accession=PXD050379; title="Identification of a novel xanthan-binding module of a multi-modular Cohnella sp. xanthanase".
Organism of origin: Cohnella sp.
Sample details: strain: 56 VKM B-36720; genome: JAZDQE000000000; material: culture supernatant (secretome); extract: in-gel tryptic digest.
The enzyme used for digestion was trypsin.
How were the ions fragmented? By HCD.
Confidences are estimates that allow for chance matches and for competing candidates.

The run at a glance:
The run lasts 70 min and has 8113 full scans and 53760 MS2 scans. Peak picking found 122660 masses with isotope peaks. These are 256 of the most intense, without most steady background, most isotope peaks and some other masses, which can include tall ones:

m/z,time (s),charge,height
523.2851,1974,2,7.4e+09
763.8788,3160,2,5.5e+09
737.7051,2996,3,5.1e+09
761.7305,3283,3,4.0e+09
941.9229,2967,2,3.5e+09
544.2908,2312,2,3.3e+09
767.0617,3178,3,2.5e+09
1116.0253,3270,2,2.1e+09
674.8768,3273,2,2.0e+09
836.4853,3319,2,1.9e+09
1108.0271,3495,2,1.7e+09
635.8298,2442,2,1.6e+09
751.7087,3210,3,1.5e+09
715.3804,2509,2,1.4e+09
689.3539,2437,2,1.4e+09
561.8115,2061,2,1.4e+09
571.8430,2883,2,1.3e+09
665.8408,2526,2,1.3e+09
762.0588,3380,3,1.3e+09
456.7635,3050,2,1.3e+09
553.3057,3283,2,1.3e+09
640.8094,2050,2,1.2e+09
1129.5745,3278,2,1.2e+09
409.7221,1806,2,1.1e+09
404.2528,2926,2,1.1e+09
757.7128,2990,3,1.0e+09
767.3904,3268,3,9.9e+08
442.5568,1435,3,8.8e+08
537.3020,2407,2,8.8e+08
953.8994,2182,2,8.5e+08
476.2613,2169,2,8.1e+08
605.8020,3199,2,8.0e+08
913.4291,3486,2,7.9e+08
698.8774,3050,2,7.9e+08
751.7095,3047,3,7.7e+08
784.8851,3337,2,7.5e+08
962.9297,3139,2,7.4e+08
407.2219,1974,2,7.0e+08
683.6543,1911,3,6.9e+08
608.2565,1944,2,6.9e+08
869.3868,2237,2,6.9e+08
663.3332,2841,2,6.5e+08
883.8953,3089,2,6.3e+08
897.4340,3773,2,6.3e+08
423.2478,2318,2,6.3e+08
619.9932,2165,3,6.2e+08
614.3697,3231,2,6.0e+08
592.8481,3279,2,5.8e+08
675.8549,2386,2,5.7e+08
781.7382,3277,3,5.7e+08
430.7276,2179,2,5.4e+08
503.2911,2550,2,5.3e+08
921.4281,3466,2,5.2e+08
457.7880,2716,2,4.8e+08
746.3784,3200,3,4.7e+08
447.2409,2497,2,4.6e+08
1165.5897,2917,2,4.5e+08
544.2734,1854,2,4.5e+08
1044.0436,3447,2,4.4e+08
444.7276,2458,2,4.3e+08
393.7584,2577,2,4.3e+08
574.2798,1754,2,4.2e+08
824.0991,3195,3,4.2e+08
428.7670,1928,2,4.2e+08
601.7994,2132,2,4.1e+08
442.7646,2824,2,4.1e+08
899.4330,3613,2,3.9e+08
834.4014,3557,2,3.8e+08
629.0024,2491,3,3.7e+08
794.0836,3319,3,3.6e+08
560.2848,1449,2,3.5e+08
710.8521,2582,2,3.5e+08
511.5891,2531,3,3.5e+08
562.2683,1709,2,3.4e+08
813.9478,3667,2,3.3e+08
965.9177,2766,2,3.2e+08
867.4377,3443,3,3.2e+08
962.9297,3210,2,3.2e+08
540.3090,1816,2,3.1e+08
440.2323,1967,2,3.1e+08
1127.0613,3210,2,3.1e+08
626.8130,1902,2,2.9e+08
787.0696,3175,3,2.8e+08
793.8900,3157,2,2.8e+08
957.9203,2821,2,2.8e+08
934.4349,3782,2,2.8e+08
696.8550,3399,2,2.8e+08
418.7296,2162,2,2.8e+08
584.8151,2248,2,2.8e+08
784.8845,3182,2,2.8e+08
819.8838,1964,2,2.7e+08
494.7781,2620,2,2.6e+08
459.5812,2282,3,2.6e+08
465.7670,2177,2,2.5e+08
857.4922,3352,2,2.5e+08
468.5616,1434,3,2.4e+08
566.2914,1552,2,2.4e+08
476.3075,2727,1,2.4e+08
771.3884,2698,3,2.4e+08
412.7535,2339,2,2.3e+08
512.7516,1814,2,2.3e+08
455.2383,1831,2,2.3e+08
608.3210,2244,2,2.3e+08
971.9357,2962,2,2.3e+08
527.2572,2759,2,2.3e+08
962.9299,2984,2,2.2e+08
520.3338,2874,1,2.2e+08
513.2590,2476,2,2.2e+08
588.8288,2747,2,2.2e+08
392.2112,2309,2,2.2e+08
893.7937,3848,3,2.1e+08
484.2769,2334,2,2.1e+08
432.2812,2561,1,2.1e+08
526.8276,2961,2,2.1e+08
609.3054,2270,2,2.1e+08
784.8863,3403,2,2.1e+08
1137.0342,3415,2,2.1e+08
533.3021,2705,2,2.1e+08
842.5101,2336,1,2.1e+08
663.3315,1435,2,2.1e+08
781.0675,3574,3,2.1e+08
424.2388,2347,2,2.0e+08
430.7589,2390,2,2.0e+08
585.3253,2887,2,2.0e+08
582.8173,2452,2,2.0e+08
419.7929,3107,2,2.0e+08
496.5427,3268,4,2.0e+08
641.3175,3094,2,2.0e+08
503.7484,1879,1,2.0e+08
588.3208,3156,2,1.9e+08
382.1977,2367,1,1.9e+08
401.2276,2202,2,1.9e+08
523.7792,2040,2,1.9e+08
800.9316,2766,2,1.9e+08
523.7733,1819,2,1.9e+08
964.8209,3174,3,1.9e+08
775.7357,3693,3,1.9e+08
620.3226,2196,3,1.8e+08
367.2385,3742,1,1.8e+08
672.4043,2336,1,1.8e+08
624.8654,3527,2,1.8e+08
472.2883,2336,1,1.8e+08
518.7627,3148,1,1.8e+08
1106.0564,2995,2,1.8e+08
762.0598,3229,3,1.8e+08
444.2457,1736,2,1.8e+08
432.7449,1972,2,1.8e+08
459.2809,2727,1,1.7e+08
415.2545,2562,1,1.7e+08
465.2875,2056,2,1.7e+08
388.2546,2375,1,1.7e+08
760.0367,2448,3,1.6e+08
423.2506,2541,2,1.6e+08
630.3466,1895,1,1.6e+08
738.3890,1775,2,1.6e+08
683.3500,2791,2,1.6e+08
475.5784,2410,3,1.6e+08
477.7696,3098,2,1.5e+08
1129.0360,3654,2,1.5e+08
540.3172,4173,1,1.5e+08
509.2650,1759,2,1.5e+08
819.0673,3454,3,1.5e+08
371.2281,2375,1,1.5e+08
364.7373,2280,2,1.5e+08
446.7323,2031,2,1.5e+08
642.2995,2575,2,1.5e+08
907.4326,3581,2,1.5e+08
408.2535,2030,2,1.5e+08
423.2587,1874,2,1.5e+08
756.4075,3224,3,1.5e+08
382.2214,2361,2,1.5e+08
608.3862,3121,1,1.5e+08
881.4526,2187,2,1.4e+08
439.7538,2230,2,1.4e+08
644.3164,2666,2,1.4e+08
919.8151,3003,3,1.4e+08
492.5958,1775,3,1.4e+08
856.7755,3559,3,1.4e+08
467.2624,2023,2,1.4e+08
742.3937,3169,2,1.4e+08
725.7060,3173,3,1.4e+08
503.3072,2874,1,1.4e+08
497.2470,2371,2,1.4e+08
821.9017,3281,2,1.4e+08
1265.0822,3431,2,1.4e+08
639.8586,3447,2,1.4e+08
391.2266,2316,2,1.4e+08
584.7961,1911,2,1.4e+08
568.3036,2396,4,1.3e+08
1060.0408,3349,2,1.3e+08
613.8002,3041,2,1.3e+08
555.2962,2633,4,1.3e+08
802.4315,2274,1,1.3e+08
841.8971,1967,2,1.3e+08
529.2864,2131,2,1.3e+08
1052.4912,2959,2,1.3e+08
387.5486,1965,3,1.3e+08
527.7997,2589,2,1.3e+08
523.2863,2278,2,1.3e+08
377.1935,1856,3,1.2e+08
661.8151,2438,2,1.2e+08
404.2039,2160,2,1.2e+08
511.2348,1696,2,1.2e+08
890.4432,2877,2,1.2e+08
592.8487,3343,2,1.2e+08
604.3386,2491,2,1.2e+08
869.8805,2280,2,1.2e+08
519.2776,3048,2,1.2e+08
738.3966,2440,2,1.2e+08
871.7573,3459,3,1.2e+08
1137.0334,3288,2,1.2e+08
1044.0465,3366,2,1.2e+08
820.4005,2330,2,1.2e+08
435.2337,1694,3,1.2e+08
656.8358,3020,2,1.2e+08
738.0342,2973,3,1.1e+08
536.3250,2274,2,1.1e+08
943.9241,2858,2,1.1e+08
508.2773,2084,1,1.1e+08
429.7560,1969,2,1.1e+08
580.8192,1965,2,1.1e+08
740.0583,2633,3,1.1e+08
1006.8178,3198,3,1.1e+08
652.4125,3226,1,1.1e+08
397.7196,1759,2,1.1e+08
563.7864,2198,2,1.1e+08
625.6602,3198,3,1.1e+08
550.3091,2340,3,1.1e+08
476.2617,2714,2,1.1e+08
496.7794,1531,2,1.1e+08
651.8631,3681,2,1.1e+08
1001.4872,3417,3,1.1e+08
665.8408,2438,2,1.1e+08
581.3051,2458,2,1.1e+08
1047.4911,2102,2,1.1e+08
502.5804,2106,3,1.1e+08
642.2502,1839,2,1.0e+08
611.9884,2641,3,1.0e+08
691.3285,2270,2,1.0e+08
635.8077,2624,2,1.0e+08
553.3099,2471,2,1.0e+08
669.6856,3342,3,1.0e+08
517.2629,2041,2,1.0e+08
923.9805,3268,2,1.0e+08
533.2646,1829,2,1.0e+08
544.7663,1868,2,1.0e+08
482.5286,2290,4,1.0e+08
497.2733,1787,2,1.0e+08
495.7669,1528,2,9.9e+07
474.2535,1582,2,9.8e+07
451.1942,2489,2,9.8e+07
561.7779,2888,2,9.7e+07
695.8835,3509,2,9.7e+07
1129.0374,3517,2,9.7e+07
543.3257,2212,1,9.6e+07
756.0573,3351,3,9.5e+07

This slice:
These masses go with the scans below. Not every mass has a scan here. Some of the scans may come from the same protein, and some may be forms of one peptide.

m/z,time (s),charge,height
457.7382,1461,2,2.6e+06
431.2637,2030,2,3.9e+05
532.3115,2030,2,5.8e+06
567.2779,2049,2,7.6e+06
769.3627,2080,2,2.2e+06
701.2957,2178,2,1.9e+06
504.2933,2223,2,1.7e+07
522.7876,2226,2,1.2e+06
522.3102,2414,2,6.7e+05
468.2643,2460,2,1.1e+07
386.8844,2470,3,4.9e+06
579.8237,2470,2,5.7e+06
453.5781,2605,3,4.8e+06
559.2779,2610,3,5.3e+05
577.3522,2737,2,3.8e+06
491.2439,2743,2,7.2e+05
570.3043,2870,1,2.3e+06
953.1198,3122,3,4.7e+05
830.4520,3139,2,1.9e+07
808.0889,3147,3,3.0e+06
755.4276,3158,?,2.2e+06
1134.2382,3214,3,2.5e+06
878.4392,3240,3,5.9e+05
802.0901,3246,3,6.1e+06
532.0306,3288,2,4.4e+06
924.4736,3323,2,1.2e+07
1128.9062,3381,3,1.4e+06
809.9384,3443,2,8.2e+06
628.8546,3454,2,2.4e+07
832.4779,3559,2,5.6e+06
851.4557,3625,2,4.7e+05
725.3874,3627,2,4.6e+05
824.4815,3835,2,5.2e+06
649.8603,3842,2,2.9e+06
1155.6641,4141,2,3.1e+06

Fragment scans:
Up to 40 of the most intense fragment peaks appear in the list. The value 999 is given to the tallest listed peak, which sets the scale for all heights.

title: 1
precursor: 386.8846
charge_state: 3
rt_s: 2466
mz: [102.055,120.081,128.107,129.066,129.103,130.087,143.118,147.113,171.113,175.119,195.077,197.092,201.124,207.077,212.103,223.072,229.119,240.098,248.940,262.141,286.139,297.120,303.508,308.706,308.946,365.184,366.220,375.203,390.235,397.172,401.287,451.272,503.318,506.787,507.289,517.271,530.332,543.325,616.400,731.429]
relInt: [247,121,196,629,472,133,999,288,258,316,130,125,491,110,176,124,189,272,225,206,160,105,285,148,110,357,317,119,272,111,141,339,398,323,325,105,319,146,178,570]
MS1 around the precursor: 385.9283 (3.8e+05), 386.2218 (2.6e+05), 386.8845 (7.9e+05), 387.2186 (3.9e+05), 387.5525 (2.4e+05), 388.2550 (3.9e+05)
Ranking:
- EQGIDLLKDK, 0.99
Protein: Chaperone protein DnaK (dnaK, A0ABT6TL40, Cohnella hashimotonis)
Annotated peaks: y1 (147.11) | y2 (262.14) | y3 (390.24) | y4 (503.32) | y5 (616.40) | y5++ (308.71) | y6 (731.43) | y6++ (366.22) | y8++ (451.27) | y1-H2O (129.10) | y1-NH3 (130.09) | y9-NH3++ (506.79) | b2-H2O (240.10) | b3-H2O (297.12) | a1 (102.06) | int(GID) (286.14) | y9-NH3++ M+1 (507.29)

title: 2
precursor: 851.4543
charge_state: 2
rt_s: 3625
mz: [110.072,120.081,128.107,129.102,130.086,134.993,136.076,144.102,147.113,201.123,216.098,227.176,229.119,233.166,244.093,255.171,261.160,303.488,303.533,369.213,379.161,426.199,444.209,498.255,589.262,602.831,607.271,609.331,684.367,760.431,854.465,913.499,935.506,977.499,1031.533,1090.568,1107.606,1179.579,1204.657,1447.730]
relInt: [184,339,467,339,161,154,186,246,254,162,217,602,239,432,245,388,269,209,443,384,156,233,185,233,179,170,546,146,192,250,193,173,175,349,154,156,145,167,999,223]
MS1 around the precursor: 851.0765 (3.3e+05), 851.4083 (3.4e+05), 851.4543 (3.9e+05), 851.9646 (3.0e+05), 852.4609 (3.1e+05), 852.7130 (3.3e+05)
Ranking:
- (ac)-IVNEPTAAALAYGLEK, 0.35
Protein: Chaperone protein DnaK (dnaK, A0ABT6TL40, Cohnella hashimotonis), if the peptide is right
Annotated peaks: y1 (147.11) | y11 (1107.61) | y12 (1204.66) | y12++ (602.83) | y14 (1447.73) | b2 (255.17) | b3 (369.21) | b4 (498.26) | y1-H2O (129.10) | y1-NH3 (130.09) | y11-NH3 (1090.57) | a1 (128.11) | a2 (227.18) | int(NE-CO) (216.10) | int(NE) (244.09) | Y immonium (136.08)

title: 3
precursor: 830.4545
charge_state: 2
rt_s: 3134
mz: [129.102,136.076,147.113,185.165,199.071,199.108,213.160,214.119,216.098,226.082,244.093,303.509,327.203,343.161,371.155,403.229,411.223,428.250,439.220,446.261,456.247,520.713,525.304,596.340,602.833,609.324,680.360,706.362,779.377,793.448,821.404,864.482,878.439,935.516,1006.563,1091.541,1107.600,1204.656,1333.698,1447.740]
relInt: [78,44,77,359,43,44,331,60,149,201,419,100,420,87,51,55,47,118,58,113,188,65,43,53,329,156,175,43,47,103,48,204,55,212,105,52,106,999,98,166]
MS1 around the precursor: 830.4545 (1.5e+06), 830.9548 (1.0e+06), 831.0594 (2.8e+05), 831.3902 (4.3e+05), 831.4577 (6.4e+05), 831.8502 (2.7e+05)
Ranking:
- IVNEPTAAALAYGLEK, 0.99
Protein: Chaperone protein DnaK (dnaK, A0ABT6TL40, Cohnella hashimotonis)
Annotated peaks: y1 (147.11) | y4 (446.26) | y5 (609.32) | y6 (680.36) | y7 (793.45) | y8 (864.48) | y9 (935.52) | y10 (1006.56) | y11 (1107.60) | y12 (1204.66) | y12++ (602.83) | y13 (1333.70) | y14 (1447.74) | b2 (213.16) | b3 (327.20) | b4 (456.25) | y1-H2O (129.10) | y4-H2O (428.25) | b4-NH3 (439.22) | a2 (185.17) | int(PT) (199.11) | int(VN) (214.12) | int(NE-CO) (216.10) | int(NE-H2O) (226.08) | int(NE) (244.09) | int(VNE) (343.16) | int(PTAAAL) (525.30) | Y immonium (136.08)

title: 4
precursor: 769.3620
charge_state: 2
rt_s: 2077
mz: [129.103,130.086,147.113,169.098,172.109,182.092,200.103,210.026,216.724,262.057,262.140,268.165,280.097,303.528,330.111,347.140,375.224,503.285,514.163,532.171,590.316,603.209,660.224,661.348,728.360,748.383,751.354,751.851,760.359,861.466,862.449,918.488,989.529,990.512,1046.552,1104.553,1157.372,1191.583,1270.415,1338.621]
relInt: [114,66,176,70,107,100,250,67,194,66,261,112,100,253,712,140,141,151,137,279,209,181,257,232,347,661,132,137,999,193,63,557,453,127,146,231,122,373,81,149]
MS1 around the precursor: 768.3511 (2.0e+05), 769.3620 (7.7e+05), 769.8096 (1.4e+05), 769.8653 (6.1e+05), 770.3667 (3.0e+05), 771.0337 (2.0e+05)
Ranking:
- QAM(ox)SDAGLSASQIDK, 0.99
Protein: Chaperone protein DnaK (dnaK, A0ABT6TL40, Cohnella hashimotonis)
Annotated peaks: y1 (147.11) | y2 (262.14) | y3 (375.22) | y4 (503.29) | y5 (590.32) | y6 (661.35) | y7 (748.38) | y8 (861.47) | y9 (918.49) | y10 (989.53) | y11 (1104.55) | y12 (1191.58) | y13 (1338.62) | b2 (200.10) | b3 (347.14) | y1-H2O (129.10) | y1-NH3 (130.09) | b2-H2O (182.09) | b3-NH3 (330.11) | b5-NH3 (532.17) | b6-NH3 (603.21) | b7-NH3 (660.22) | a2 (172.11) | precursor-H2O++ (760.36)

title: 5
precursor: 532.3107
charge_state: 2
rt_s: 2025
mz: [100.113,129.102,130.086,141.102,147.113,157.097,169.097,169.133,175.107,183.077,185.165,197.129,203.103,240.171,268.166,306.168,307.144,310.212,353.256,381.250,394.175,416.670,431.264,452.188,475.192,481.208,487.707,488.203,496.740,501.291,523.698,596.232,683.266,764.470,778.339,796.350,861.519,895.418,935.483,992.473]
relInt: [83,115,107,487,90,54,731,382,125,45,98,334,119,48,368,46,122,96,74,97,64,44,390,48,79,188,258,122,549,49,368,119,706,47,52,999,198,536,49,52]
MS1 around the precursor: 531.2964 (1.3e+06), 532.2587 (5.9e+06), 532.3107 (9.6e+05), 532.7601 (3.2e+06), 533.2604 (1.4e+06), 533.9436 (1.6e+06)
Ranking:
- TTPSVVGFKK, 0.90
Protein: Chaperone protein DnaK (dnaK, A0ABT6TL40, Cohnella hashimotonis)
Annotated peaks: y1 (147.11) | y7 (764.47) | y8 (861.52) | y8++ (431.26) | b2 (203.10) | y1-H2O (129.10) | y1-NH3 (130.09) | a2 (175.11)

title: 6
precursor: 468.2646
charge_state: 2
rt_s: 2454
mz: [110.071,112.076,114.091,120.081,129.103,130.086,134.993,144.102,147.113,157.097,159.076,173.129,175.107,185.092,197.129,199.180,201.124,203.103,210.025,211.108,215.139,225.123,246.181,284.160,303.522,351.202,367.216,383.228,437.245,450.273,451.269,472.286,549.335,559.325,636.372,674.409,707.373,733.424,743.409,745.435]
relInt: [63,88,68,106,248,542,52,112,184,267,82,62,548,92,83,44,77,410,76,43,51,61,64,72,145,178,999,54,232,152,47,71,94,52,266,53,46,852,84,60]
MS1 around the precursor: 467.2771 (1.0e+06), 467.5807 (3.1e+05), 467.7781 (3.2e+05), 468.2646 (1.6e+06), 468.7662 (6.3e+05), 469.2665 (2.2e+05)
Compared with scan 5, this peptide measures about 128.09 Da lighter. The peaks in common include that scan's b2 and y1. Moved by the same mass, divided by the ion's charge: that scan's y7 to 636.37 (y6 here), y8 to 733.42 (y7 here), y8++ to 367.22 (y7++ here).
Ranking:
- TTPSVVGFK, 0.99
Protein: Chaperone protein DnaK (dnaK, A0ABT6TL40, Cohnella hashimotonis)
Annotated peaks: y1 (147.11) | y3 (351.20) | y4 (450.27) | y5 (549.34) | y6 (636.37) | y7 (733.42) | y7++ (367.22) | b2 (203.10) | y1-H2O (129.10) | y1-NH3 (130.09) | b2-H2O (185.09) | a2 (175.11) | int(VG) (157.10) | int(PSV) (284.16) | int(PSVV) (383.23) | F immonium (120.08)

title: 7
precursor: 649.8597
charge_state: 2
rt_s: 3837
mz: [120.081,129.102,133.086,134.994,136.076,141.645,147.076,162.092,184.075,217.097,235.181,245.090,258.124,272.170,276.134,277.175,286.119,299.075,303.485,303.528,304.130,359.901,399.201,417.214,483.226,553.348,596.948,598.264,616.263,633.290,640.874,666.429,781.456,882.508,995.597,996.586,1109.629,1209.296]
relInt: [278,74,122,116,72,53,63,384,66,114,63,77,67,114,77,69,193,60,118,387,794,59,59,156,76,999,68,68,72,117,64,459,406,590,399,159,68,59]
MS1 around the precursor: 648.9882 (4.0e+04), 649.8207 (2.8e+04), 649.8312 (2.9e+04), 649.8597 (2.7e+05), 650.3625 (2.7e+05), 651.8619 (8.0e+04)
Ranking:
- (ac)-FNLTDIPLAPR, 0.85
Protein: Chaperone protein DnaK (dnaK, A0ABT6TL40, Cohnella hashimotonis)
Annotated peaks: y2 (272.17) | y5 (553.35) | y5++ (277.18) | y6 (666.43) | y7 (781.46) | y8 (882.51) | y9 (995.60) | y10 (1109.63) | b2 (304.13) | b3 (417.21) | b5 (633.29) | b2-H2O (286.12) | b3-H2O (399.20) | b5-NH3 (616.26) | a1 (162.09) | a2 (276.13) | F immonium (120.08)

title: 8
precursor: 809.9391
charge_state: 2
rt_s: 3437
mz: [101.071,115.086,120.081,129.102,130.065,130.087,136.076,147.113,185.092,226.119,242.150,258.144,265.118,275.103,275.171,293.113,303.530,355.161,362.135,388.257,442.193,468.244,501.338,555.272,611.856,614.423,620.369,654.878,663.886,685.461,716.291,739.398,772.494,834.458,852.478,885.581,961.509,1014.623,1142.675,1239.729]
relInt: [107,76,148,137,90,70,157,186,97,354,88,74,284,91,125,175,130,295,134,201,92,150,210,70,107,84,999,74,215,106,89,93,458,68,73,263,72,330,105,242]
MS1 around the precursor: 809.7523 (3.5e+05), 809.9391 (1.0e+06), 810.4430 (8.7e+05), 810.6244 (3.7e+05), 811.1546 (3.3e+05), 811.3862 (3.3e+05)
Ranking: unidentified

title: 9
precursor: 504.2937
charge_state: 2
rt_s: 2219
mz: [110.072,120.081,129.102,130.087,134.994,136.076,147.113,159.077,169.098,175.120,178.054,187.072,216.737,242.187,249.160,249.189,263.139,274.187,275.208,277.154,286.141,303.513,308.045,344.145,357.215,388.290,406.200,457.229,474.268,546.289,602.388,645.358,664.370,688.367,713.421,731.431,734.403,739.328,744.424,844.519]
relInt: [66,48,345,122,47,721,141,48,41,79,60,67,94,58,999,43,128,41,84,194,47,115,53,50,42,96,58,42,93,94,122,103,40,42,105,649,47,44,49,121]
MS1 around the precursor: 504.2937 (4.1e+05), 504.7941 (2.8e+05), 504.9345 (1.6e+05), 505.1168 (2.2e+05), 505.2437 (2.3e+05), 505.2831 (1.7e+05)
Ranking:
- YIEVDLKK, 0.90
Protein: Lipoprotein (KB449_30615, A0ABT6TSZ1, Cohnella hashimotonis)
Annotated peaks: y1 (147.11) | y2 (275.21) | y3 (388.29) | y5 (602.39) | y6 (731.43) | y7 (844.52) | b2 (277.15) | b3 (406.20) | y1-H2O (129.10) | y1-NH3 (130.09) | y6-H2O (713.42) | y6-H2O++ (357.22) | a2 (249.16) | int(LK) (242.19) | int(EVD) (344.15) | int(IEVD) (457.23) | Y immonium (136.08)

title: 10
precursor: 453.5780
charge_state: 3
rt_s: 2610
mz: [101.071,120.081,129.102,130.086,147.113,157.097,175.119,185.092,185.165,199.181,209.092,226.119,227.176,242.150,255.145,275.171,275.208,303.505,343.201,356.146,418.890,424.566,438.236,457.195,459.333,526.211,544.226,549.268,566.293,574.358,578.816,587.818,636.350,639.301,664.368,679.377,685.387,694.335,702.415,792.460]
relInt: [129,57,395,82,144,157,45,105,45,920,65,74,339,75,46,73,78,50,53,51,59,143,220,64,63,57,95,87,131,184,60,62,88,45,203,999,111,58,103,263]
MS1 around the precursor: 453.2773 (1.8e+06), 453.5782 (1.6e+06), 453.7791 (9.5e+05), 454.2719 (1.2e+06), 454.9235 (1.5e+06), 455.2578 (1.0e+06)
Ranking:
- (+26)-SAEETLQDALKK, 0.80
Protein: Lipoprotein (KB449_30615, A0ABT6TSZ1, Cohnella hashimotonis), if the peptide is right
Annotated peaks: y1 (147.11) | y2 (275.21) | y4 (459.33) | y5 (574.36) | y6 (702.42) | y10++ (587.82) | b2 (185.09) | b5 (544.23) | y1-H2O (129.10) | y1-NH3 (130.09) | y6-NH3 (685.39) | y6-NH3++ (343.20) | y10-H2O++ (578.82) | b5-H2O (526.21) | b6-H2O (639.30) | a2 (157.10) | Q immonium (101.07)

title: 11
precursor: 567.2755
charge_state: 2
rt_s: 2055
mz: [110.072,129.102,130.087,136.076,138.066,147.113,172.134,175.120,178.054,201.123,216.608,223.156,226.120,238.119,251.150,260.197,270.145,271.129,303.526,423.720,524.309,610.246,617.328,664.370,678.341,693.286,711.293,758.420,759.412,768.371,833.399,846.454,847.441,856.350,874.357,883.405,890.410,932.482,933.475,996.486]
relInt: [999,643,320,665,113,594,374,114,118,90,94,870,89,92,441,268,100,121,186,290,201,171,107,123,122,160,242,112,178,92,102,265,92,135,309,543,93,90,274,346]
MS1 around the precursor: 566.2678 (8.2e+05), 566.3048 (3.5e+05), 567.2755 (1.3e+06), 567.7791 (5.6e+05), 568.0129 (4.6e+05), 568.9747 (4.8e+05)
Ranking:
- HIDEDTYLK, 0.90
Protein: Lipoprotein (KB449_30615, A0ABT6TSZ1, Cohnella hashimotonis)
Annotated peaks: y1 (147.11) | y2 (260.20) | y4 (524.31) | y6 (768.37) | y7 (883.41) | y8 (996.49) | b2 (251.15) | b5 (610.25) | b6 (711.29) | b7 (874.36) | y1-H2O (129.10) | y1-NH3 (130.09) | b6-H2O (693.29) | b7-H2O (856.35) | a2 (223.16) | H immonium (110.07) | Y immonium (136.08)

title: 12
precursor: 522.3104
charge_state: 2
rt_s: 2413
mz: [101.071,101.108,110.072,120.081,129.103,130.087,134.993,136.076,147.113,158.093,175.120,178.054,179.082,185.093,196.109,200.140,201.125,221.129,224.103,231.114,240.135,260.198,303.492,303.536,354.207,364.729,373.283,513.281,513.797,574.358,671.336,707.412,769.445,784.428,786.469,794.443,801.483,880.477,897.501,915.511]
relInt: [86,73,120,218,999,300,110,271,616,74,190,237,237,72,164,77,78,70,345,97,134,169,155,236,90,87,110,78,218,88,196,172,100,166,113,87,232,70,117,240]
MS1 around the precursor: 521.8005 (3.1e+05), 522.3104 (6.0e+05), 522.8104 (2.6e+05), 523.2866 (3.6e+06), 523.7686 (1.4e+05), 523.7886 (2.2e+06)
Ranking:
- KEQGIDLLK, 0.99
Protein: Chaperone protein DnaK (dnaK, A0ABT6TL40, Cohnella hashimotonis)
Annotated peaks: y1 (147.11) | y2 (260.20) | y3 (373.28) | y7 (786.47) | y8 (915.51) | b6 (671.34) | b7 (784.43) | b8 (897.50) | y1-H2O (129.10) | y1-NH3 (130.09) | y7-NH3 (769.45) | b2-H2O (240.14) | b8-NH3 (880.48) | a1 (101.11) | precursor-NH3++ (513.80) | Q immonium (101.07)

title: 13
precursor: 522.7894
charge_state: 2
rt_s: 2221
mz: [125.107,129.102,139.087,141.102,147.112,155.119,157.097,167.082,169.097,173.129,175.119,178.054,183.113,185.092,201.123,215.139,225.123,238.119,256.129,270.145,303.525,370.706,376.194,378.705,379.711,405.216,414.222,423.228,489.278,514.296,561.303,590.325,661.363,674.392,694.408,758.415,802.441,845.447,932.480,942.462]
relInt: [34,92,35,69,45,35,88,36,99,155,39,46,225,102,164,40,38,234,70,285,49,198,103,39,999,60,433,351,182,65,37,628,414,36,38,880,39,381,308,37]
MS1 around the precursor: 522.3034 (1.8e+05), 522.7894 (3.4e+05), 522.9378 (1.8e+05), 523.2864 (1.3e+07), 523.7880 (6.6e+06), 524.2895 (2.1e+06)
Ranking:
- LEQLASEVR, 0.90
Protein: Chemotaxis protein CheA (KB449_14580, A0ABT6TH87, Cohnella hashimotonis)
Annotated peaks: y1 (175.12) | y5 (561.30) | y6 (674.39) | y7 (802.44) | b2-H2O (225.12) | a2 (215.14)
Another precursor seems to contribute: LSSPATLNSR (2+, m/z 523.29): b2 (201.12) | y3 (376.19) | y4 (489.28) | y5 (590.33) | y6 (661.36) | y7 (758.42) | y8 (845.45) | y9 (932.48)

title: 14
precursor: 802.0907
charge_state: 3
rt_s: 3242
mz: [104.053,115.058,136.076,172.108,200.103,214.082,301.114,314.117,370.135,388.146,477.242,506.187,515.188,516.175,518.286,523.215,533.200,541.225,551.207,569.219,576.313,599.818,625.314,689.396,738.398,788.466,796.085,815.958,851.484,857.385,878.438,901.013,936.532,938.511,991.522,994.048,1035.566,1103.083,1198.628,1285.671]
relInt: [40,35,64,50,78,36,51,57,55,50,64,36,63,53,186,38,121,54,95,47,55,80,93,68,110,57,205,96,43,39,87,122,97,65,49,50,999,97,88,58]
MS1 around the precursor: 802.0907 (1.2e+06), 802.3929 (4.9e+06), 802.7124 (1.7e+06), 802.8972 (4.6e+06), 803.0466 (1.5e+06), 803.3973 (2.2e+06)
Ranking:
- QAMSDAGLSASQIDKIVLVGGSTR, 0.90
Protein: Chaperone protein DnaK (dnaK, A0ABT6TL40, Cohnella hashimotonis)
Annotated peaks: y5 (477.24) | y6 (576.31) | y7 (689.40) | y8 (788.47) | y16++ (815.96) | y18++ (901.01) | y19++ (936.53) | y20++ (994.05) | y22++ (1103.08) | b2 (200.10) | b5 (533.20) | b3-NH3 (314.12) | b5-H2O (515.19) | b5-NH3 (516.18) | a2 (172.11) | precursor-H2O+++ (796.09) | M immonium (104.05)

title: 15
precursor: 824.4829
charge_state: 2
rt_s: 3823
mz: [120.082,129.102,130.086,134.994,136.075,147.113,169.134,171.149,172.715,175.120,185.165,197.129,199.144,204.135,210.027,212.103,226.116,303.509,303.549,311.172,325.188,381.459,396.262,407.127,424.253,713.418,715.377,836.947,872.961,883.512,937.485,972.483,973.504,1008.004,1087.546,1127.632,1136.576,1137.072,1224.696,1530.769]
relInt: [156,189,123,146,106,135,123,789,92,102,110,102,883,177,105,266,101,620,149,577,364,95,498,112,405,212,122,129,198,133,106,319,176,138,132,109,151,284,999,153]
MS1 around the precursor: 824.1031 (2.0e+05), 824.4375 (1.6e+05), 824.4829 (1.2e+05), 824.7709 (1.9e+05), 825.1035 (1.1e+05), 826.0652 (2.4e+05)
Ranking:
- VPNIPMLGLPAEIVGK, 0.99
Protein: Lipoprotein (KB449_30615, A0ABT6TSZ1, Cohnella hashimotonis)
Annotated peaks: y1 (147.11) | y2 (204.14) | y7 (713.42) | y9 (883.51) | y11 (1127.63) | y12 (1224.70) | b2 (197.13) | b3 (311.17) | b4 (424.25) | y1-H2O (129.10) | y1-NH3 (130.09) | a2 (169.13) | a4 (396.26) | int(PNI) (325.19)

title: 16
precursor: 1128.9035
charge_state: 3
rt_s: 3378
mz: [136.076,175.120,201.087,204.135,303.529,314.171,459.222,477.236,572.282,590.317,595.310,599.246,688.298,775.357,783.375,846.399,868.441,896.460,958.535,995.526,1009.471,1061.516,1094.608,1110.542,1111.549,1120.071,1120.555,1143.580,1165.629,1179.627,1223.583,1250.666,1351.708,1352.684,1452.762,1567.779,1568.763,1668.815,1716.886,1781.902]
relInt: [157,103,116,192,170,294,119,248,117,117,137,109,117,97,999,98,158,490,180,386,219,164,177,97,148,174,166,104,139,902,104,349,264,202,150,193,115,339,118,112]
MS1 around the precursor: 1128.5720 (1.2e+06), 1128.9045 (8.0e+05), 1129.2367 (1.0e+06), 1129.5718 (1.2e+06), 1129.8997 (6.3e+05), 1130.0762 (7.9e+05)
Ranking:
- SKVIGIDLGTTN(deam)SC(cam)VAVMEGGEAVVIPNPEGNR, 0.65
- SKVIGIDLGTTNSC(cam)VAVMEGGEAVVIPNPEGNR via the M+1 peak, 0.05
Protein: Chaperone protein DnaK (dnaK, A0ABT6TL40, Cohnella hashimotonis), if the peptide is right
Annotated peaks (best match): y1 (175.12) | y5 (572.28) | y7 (783.38) | y8 (896.46) | y9 (995.53) | y10 (1094.61) | y11 (1165.63) | y13 (1351.71) | y16 (1668.82) | b17 (1716.89) | b22++ (1110.54)

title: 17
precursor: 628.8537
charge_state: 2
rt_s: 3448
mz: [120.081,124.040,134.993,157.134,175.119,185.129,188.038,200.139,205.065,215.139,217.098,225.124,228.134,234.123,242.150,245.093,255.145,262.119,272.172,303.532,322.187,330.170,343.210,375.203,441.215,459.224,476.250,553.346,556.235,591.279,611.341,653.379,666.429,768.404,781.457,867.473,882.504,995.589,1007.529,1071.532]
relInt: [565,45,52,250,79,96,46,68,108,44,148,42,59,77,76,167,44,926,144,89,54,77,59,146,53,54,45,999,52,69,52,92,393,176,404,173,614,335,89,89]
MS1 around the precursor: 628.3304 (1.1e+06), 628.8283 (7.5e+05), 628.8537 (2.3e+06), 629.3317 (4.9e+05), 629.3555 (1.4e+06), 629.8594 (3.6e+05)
Relative to scan 7, the neutral mass is about 42.01 Da lighter. Shared peaks include that scan's y2, y5, y6, y7, y8 and y9. Shifted by that mass: scan 7's b2 to 262.12, b3 to 375.20, b5 to 591.28.
Ranking:
- FNLTDIPLAPR, 0.99
Protein: Chaperone protein DnaK (dnaK, A0ABT6TL40, Cohnella hashimotonis)
Annotated peaks: y1 (175.12) | y2 (272.17) | y3 (343.21) | y5 (553.35) | y6 (666.43) | y7 (781.46) | y8 (882.50) | y9 (995.59) | b2 (262.12) | b3 (375.20) | b4 (476.25) | b5 (591.28) | y2-NH3 (255.15) | b2-NH3 (245.09) | b4-NH3 (459.22) | a2 (234.12) | int(LA-CO) (157.13) | int(LA) (185.13) | int(NL-CO) (200.14) | int(LT) (215.14) | int(NL) (228.13) | F immonium (120.08)

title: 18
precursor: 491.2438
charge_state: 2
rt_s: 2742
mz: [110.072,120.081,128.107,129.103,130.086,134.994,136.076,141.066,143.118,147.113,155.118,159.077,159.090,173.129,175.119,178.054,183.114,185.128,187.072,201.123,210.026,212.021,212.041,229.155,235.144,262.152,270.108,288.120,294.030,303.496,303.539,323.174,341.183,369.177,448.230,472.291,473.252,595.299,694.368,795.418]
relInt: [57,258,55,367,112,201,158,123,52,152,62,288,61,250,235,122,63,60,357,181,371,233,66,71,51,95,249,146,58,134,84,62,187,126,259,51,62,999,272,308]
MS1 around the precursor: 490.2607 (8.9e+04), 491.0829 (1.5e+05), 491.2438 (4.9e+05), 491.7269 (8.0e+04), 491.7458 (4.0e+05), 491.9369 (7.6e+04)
Ranking:
- GETVFWSR, 0.99
Protein: Histidine biosynthesis bifunctional protein HisIE (hisIE, A0ABT6TPQ2, Cohnella hashimotonis)
Annotated peaks: y1 (175.12) | y2 (262.15) | y3 (448.23) | y4 (595.30) | y5 (694.37) | y6 (795.42) | b2 (187.07) | b3 (288.12) | b3-H2O (270.11) | b4-H2O (369.18) | a2 (159.08) | int(TV-CO) (173.13) | int(TV-H2O) (183.11) | int(TV) (201.12) | F immonium (120.08) | W immonium (159.09)

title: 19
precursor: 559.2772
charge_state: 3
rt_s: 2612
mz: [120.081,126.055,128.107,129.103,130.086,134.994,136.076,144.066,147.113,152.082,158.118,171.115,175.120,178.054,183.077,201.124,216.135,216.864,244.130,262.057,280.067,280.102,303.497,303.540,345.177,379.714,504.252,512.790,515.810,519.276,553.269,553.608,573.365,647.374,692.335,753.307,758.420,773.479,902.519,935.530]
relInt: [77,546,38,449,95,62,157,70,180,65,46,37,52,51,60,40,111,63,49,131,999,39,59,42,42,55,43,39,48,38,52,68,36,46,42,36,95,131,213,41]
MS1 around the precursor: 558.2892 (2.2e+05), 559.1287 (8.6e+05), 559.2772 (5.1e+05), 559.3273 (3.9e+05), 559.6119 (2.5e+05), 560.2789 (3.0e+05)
Ranking:
- (ac)-HIDEDTYLKDVSAK, 0.40
Protein: Lipoprotein (KB449_30615, A0ABT6TSZ1, Cohnella hashimotonis), if the peptide is right
Annotated peaks: y1 (147.11) | y5 (519.28) | y6 (647.37) | y9++ (512.79) | y12++ (692.34) | b6 (753.31) | y1-H2O (129.10) | y1-NH3 (130.09) | y2-NH3 (201.12) | a1 (152.08) | precursor-H2O+++ (553.27) | precursor-NH3+++ (553.61) | Y immonium (136.08)

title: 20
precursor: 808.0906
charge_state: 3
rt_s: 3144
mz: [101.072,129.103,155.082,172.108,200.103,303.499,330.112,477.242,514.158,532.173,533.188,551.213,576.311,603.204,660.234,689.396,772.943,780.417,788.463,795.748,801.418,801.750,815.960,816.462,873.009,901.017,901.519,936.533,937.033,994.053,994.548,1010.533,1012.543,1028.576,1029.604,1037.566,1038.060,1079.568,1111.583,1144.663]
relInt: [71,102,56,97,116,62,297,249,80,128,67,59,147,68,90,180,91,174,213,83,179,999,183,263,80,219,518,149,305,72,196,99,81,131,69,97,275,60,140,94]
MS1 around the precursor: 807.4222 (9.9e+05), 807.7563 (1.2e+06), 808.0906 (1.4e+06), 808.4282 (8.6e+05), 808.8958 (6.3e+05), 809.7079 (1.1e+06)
Ranking:
- QAM(ox)SDAGLSASQIDKIVLVGGSTR via the M+2 peak, 0.90
Protein: Chaperone protein DnaK (dnaK, A0ABT6TL40, Cohnella hashimotonis)
Annotated peaks: y5 (477.24) | y6 (576.31) | y7 (689.40) | y8 (788.46) | y11 (1144.66) | y16++ (815.96) | y18++ (901.02) | y19++ (936.53) | y20++ (994.05) | y21++ (1037.57) | b2 (200.10) | b3-NH3 (330.11) | b5-NH3 (532.17) | b6-NH3 (603.20) | b7-NH3 (660.23) | a1 (101.07) | a2 (172.11) | precursor-H2O+++ (801.42) | precursor-NH3+++ (801.75) | y16++ M+1 (816.46) | y18++ M+1 (901.52) | y19++ M+1 (937.03) | y20++ M+1 (994.55) | y21++ M+1 (1038.06)

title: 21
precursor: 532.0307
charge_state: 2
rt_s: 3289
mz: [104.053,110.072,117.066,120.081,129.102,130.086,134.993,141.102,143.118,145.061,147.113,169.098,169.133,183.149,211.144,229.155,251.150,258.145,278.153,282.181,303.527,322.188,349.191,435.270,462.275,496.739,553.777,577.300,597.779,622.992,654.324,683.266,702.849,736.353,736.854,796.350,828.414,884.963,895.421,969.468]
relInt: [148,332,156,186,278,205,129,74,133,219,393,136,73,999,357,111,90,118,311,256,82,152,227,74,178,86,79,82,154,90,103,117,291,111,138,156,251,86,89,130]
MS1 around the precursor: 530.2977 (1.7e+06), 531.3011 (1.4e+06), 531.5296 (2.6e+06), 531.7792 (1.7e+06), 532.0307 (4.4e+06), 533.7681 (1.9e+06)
Ranking: no confident match
Seems to contain ions of: SGLPIALHLDHGSTFDIAMK (4+, m/z 531.53): b2 (145.06) | y1 (147.11) | b3 (258.15) | y2 (278.15) | y3 (349.19) | y4 (462.28) | y5 (577.30) | y9 (969.47)

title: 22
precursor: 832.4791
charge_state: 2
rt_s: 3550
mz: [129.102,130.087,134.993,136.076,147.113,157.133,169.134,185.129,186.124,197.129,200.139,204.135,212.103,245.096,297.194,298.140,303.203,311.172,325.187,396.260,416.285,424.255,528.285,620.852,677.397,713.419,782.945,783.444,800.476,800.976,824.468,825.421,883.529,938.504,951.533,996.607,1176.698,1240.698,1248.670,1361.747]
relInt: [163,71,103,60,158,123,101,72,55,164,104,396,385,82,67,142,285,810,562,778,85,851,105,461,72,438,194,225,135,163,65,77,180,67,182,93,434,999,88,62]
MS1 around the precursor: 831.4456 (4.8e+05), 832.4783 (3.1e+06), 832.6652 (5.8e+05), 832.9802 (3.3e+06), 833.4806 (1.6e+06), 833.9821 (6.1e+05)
Compared with scan 15, this peptide measures about 15.99 Da heavier. Shared peaks include that scan's b2, b3, b4, y1, y2, y7 and y9. Moved by the same mass: that scan's y12 to 1240.70.
Ranking:
- VPNIPM(ox)LGLPAEIVGK, 0.99
Protein: Lipoprotein (KB449_30615, A0ABT6TSZ1, Cohnella hashimotonis)
Annotated peaks: y1 (147.11) | y2 (204.14) | y3 (303.20) | y4 (416.29) | y7 (713.42) | y9 (883.53) | y10 (996.61) | y12 (1240.70) | y12++ (620.85) | y13++ (677.40) | y15++ (782.95) | b2 (197.13) | b3 (311.17) | b4 (424.26) | b9 (951.53) | b12 (1248.67) | b13 (1361.75) | y1-H2O (129.10) | y1-NH3 (130.09) | y2-H2O (186.12) | y12-CH4SO (1176.70) | a2 (169.13) | a4 (396.26) | precursor-CH4SO++ (800.48) | int(PN) (212.10) | int(PM(ox)) (245.10) | int(PAE) (298.14) | int(PNI) (325.19) | int(PM(ox)LGL) (528.29) | y15++ M+1 (783.44) | precursor-CH4SO++ M+1 (800.98)

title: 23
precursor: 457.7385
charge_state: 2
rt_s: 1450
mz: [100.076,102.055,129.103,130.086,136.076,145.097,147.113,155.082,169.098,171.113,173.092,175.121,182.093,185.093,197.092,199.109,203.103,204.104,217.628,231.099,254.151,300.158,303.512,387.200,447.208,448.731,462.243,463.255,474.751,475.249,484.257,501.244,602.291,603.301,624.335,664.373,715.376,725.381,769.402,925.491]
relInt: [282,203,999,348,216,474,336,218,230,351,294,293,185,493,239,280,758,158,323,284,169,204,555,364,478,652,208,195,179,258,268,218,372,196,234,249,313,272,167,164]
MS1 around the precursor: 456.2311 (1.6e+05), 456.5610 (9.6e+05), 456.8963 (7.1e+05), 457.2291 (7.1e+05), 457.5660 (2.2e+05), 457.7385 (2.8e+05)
Ranking:
- QAITNPDR, 0.95
Protein: Chaperone protein DnaK (dnaK, A0ABT6TL40, Cohnella hashimotonis)
Annotated peaks: y1 (175.12) | y3 (387.20) | y4 (501.24) | y5 (602.29) | y6 (715.38) | b2-H2O (182.09) | precursor-H2O++ (448.73)

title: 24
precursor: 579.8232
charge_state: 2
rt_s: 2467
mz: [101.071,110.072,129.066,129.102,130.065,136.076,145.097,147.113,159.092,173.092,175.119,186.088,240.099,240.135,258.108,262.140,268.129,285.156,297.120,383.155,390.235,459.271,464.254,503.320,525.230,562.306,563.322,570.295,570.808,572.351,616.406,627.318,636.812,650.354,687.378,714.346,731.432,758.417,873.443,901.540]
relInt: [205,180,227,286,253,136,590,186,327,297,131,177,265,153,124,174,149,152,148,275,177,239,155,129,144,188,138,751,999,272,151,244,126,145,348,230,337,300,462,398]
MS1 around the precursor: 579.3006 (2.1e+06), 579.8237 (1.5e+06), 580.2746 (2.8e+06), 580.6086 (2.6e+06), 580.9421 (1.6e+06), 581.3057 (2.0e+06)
The same neutral mass as scan 1, at another charge and at about the same time. Recurring here: that scan's y1, y2, y3, y4, y5 and y6.
Ranking:
- EQGIDLLKDK, 0.99
Protein: Chaperone protein DnaK (dnaK, A0ABT6TL40, Cohnella hashimotonis)
Annotated peaks: y1 (147.11) | y2 (262.14) | y3 (390.24) | y4 (503.32) | y5 (616.41) | y6 (731.43) | y8 (901.54) | b2 (258.11) | y1-H2O (129.10) | b2-H2O (240.10) | b3-H2O (297.12) | b5-H2O (525.23) | Q immonium (101.07)
Another precursor seems to contribute: QGVDADINGLR (2+, m/z 579.30): y1 (175.12) | b2 (186.09) | b3 (285.16) | y4 (459.27) | y5 (572.35) | y6 (687.38) | y7 (758.42) | y8 (873.44)

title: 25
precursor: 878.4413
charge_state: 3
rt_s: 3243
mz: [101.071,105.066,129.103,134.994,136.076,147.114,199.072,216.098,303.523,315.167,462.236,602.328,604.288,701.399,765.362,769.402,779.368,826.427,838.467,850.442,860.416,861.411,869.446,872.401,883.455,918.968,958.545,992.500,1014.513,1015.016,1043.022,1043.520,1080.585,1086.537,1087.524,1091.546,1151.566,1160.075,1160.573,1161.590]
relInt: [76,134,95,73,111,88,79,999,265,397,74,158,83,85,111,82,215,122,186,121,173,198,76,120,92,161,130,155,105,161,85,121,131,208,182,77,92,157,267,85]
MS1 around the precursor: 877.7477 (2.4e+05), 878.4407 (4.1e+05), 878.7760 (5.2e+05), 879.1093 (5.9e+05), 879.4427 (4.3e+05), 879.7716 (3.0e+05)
Ranking:
- SQVFSTFADNQTQVEIHVLQGER, 0.99
Protein: Chaperone protein DnaK (dnaK, A0ABT6TL40, Cohnella hashimotonis)
Annotated peaks: y5 (602.33) | y6 (701.40) | y9 (1080.59) | y15++ (883.46) | y16++ (918.97) | y17++ (992.50) | y18++ (1043.02) | y19++ (1086.54) | y20++ (1160.08) | b2 (216.10) | b3 (315.17) | b4 (462.24) | y20-NH3++ (1151.57) | b2-NH3 (199.07) | b7-H2O (779.37) | Q immonium (101.07) | y18++ M+1 (1043.52) | y20++ M+1 (1160.57)

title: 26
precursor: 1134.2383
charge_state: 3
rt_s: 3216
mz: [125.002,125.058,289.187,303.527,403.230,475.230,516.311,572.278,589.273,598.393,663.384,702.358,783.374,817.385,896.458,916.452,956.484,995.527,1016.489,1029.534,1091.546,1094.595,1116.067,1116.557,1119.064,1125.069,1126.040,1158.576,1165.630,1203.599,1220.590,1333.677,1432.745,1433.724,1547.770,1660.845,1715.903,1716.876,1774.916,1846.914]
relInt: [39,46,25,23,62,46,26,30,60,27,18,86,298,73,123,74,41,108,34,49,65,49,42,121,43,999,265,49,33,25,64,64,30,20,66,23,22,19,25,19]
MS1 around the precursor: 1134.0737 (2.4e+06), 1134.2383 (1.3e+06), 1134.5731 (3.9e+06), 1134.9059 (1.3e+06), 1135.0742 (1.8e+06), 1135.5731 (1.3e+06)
Ranking:
- SKVIGIDLGTTNSC(cam)VAVM(ox)EGGEAVVIPNPEGNR via the M+1 peak, 0.85
Protein: Chaperone protein DnaK (dnaK, A0ABT6TL40, Cohnella hashimotonis)
Annotated peaks: y4 (475.23) | y5 (572.28) | y7 (783.37) | y8 (896.46) | y9 (995.53) | y10 (1094.60) | y11 (1165.63) | b6 (598.39) | b17 (1715.90) | y13-H2O (1333.68) | b20-NH3++ (1016.49) | b31-NH3++ (1547.77)

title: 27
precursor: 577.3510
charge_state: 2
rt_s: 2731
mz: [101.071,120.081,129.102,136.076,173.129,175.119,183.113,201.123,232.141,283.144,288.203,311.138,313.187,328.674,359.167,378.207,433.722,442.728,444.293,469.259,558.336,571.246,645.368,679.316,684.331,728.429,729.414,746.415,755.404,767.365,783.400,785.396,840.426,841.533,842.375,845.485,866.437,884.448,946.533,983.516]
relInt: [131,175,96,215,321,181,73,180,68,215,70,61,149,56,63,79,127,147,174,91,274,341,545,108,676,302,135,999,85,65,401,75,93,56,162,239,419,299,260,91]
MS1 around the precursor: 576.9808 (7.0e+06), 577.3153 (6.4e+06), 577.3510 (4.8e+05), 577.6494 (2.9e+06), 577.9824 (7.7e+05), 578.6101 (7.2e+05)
Ranking:
- LAQLPNVVATK, 0.60
Protein: 4-hydroxy-tetrahydrodipicolinate synthase (dapA, A0ABT6TH35, Cohnella hashimotonis), if the peptide is right
Annotated peaks: y7 (728.43) | b3 (313.19) | y1-H2O (129.10) | Q immonium (101.07)

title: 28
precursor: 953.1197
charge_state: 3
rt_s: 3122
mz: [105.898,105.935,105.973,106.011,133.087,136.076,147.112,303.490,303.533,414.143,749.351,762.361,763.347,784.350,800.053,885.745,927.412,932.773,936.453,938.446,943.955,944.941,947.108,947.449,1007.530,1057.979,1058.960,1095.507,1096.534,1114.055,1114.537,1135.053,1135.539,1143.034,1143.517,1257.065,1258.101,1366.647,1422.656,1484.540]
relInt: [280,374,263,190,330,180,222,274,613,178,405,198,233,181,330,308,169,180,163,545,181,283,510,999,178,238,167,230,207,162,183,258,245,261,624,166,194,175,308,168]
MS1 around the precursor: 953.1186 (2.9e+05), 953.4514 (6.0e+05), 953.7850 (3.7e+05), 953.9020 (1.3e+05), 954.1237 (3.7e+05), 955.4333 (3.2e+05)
Ranking: unknown

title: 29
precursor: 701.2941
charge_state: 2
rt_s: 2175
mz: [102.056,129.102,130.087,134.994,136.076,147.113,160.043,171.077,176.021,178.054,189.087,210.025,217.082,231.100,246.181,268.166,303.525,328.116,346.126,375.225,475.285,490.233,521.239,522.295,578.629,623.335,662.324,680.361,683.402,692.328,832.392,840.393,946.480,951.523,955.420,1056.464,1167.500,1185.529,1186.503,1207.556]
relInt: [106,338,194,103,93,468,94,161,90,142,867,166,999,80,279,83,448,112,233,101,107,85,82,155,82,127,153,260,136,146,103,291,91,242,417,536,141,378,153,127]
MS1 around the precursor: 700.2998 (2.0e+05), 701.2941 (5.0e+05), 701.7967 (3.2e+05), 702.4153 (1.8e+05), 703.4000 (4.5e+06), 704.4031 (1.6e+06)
Ranking:
- SEETDC(cam)GTFEVK, 0.99
Protein: DUF1540 domain-containing protein (KB449_09035, A0ABT6TE45, Cohnella hashimotonis)
Annotated peaks: y1 (147.11) | y2 (246.18) | y3 (375.23) | y4 (522.30) | y5 (623.34) | y6 (680.36) | y7 (840.39) | y8 (955.42) | y9 (1056.46) | b2 (217.08) | b3 (346.13) | y1-H2O (129.10) | y1-NH3 (130.09) | y10-H2O (1167.50) | b3-H2O (328.12) | a2 (189.09) | int(ET) (231.10) | E immonium (102.06)

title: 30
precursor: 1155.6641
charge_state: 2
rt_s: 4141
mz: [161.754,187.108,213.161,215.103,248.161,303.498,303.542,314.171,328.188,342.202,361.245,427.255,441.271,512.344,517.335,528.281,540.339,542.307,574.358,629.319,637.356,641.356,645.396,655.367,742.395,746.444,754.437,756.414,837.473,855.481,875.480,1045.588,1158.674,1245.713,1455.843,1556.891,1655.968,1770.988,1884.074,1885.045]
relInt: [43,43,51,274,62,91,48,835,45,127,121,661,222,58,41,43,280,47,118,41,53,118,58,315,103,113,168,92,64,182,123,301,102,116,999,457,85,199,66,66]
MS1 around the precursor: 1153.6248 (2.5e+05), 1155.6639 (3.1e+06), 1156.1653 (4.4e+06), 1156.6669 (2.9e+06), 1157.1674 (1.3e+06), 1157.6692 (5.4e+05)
Ranking:
- DVVLLDVTPLSLGIETAGGVLTK, 0.99
Protein: Chaperone protein DnaK (dnaK, A0ABT6TL40, Cohnella hashimotonis)
Annotated peaks: y2 (248.16) | y3 (361.25) | y5 (517.34) | y6 (574.36) | y7 (645.40) | y8 (746.44) | y9 (875.48) | y11 (1045.59) | y12 (1158.67) | y13 (1245.71) | y15 (1455.84) | y16 (1556.89) | y17 (1655.97) | y18 (1770.99) | y19 (1884.07) | b2 (215.10) | b3 (314.17) | b4 (427.26) | b5 (540.34) | b6 (655.37) | b7 (754.44) | b8 (855.48) | b6-H2O (637.36) | b8-H2O (837.47) | a2 (187.11) | a5 (512.34) | int(VL) (213.16) | int(LDV) (328.19) | int(LLD) (342.20) | int(VLLD) (441.27)

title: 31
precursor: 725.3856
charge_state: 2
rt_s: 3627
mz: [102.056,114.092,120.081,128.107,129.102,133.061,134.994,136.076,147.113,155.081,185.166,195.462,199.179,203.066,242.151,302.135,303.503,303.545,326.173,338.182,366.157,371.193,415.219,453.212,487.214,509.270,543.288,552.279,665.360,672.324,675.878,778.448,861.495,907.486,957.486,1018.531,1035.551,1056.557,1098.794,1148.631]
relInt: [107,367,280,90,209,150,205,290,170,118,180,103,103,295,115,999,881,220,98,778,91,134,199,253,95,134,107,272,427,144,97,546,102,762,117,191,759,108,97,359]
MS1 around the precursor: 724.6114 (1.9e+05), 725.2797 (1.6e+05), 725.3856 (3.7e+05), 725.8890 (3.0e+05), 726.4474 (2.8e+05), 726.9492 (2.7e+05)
Ranking:
- SDVLQELIVDYR, 0.99
Protein: Uncharacterized protein (KB449_30635, A0ABT6TU73, Cohnella hashimotonis)
Annotated peaks: y2 (338.18) | y3 (453.21) | y4 (552.28) | y5 (665.36) | y6 (778.45) | y7 (907.49) | y8 (1035.55) | y9 (1148.63) | b2 (203.07) | b3 (302.14) | b4 (415.22) | b6 (672.32) | y8-NH3 (1018.53) | y8-H2O++ (509.27) | int(LQ) (242.15) | int(LQE) (371.19) | E immonium (102.06) | Y immonium (136.08)

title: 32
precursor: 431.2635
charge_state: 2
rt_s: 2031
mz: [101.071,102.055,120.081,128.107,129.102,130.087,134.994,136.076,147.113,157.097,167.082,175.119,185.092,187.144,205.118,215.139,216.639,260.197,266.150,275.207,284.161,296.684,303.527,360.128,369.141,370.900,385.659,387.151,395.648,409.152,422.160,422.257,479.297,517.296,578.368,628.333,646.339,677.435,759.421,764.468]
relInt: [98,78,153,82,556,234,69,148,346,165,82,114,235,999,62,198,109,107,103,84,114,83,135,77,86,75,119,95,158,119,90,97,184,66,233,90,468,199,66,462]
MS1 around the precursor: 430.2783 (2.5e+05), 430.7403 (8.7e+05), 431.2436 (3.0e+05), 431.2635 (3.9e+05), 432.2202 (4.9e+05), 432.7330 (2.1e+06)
Ranking:
- PSVVGFKK, 0.99
Protein: Chaperone protein DnaK (dnaK, A0ABT6TL40, Cohnella hashimotonis)
Annotated peaks: y1 (147.11) | y2 (275.21) | y4 (479.30) | y5 (578.37) | y6 (677.44) | y7 (764.47) | b2 (185.09) | b3 (284.16) | y1-H2O (129.10) | y1-NH3 (130.09) | b2-H2O (167.08) | b3-H2O (266.15) | a2 (157.10) | precursor-H2O++ (422.26) | F immonium (120.08)

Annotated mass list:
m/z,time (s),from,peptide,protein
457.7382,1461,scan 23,QAITNPDR,dnaK
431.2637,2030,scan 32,PSVVGFKK,dnaK
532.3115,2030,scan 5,TTPSVVGFKK,dnaK
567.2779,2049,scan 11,HIDEDTYLK,Lipoprotein (A0ABT6TSZ1)
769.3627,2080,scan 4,QAM(ox)SDAGLSASQIDK,dnaK
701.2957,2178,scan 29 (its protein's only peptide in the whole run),SEETDC(cam)GTFEVK,DUF1540 domain-containing protein (A0ABT6TE45) (rests on one peptide)
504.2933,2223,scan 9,YIEVDLKK,Lipoprotein (A0ABT6TSZ1)
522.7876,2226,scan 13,LEQLASEVR,Chemotaxis protein CheA (A0ABT6TH87)
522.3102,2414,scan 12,KEQGIDLLK,dnaK
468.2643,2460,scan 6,TTPSVVGFK,dnaK
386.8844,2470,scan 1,EQGIDLLKDK,dnaK
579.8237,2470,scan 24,EQGIDLLKDK,dnaK
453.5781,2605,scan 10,(+26)-SAEETLQDALKK (uncertain),"Lipoprotein (A0ABT6TSZ1), if the peptide is right"
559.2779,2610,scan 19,(ac)-HIDEDTYLKDVSAK (only a guess),"Lipoprotein (A0ABT6TSZ1), if the peptide is right"
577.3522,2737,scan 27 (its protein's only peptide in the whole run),LAQLPNVVATK (uncertain),"dapA, if the peptide is right (rests on one peptide)"
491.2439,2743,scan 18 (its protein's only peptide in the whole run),GETVFWSR,hisIE (rests on one peptide)
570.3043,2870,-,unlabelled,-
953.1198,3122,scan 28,unlabelled,-
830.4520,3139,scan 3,IVNEPTAAALAYGLEK,dnaK
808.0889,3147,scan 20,QAM(ox)SDAGLSASQIDKIVLVGGSTR via the M+2 peak,dnaK
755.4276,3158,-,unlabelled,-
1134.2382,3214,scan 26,SKVIGIDLGTTNSC(cam)VAVM(ox)EGGEAVVIPNPEGNR via the M+1 peak,dnaK
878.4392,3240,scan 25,SQVFSTFADNQTQVEIHVLQGER,dnaK
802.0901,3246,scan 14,QAMSDAGLSASQIDKIVLVGGSTR,dnaK
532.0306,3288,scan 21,unlabelled,-
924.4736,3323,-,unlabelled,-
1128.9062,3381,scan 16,SKVIGIDLGTTN(deam)SC(cam)VAVMEGGEAVVIPNPEGNR (uncertain),"dnaK, if the peptide is right"
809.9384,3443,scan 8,unlabelled,-
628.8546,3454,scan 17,FNLTDIPLAPR,dnaK
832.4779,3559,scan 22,VPNIPM(ox)LGLPAEIVGK,Lipoprotein (A0ABT6TSZ1)
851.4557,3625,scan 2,(ac)-IVNEPTAAALAYGLEK (only a guess),"dnaK, if the peptide is right"
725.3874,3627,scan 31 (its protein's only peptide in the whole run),SDVLQELIVDYR,Uncharacterized protein (A0ABT6TU73) (rests on one peptide)
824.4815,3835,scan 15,VPNIPMLGLPAEIVGK,Lipoprotein (A0ABT6TSZ1)
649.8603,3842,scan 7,(ac)-FNLTDIPLAPR,dnaK
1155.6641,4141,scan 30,DVVLLDVTPLSLGIETAGGVLTK,dnaK

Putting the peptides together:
- Scans 1, 3, 4, 5, 6, 7, 12, 14, 17, 20, 23, 24, 25, 26, 30 and 32: 13 peptides of Chaperone protein DnaK (dnaK, A0ABT6TL40, Cohnella hashimotonis). These scans cover residues 2-44, 57-64, 144-159, 217-227, 293-316, 359-381, 394-416 and 428-438 of its 616 residues. Scans 2 and 16 may belong here too.
- Scans 9, 11, 15 and 22: 3 peptides of Lipoprotein (KB449_30615, A0ABT6TSZ1, Cohnella hashimotonis). These scans cover residues 125-148 and 179-187 of its 358 residues. Scans 10 and 19 may belong here too.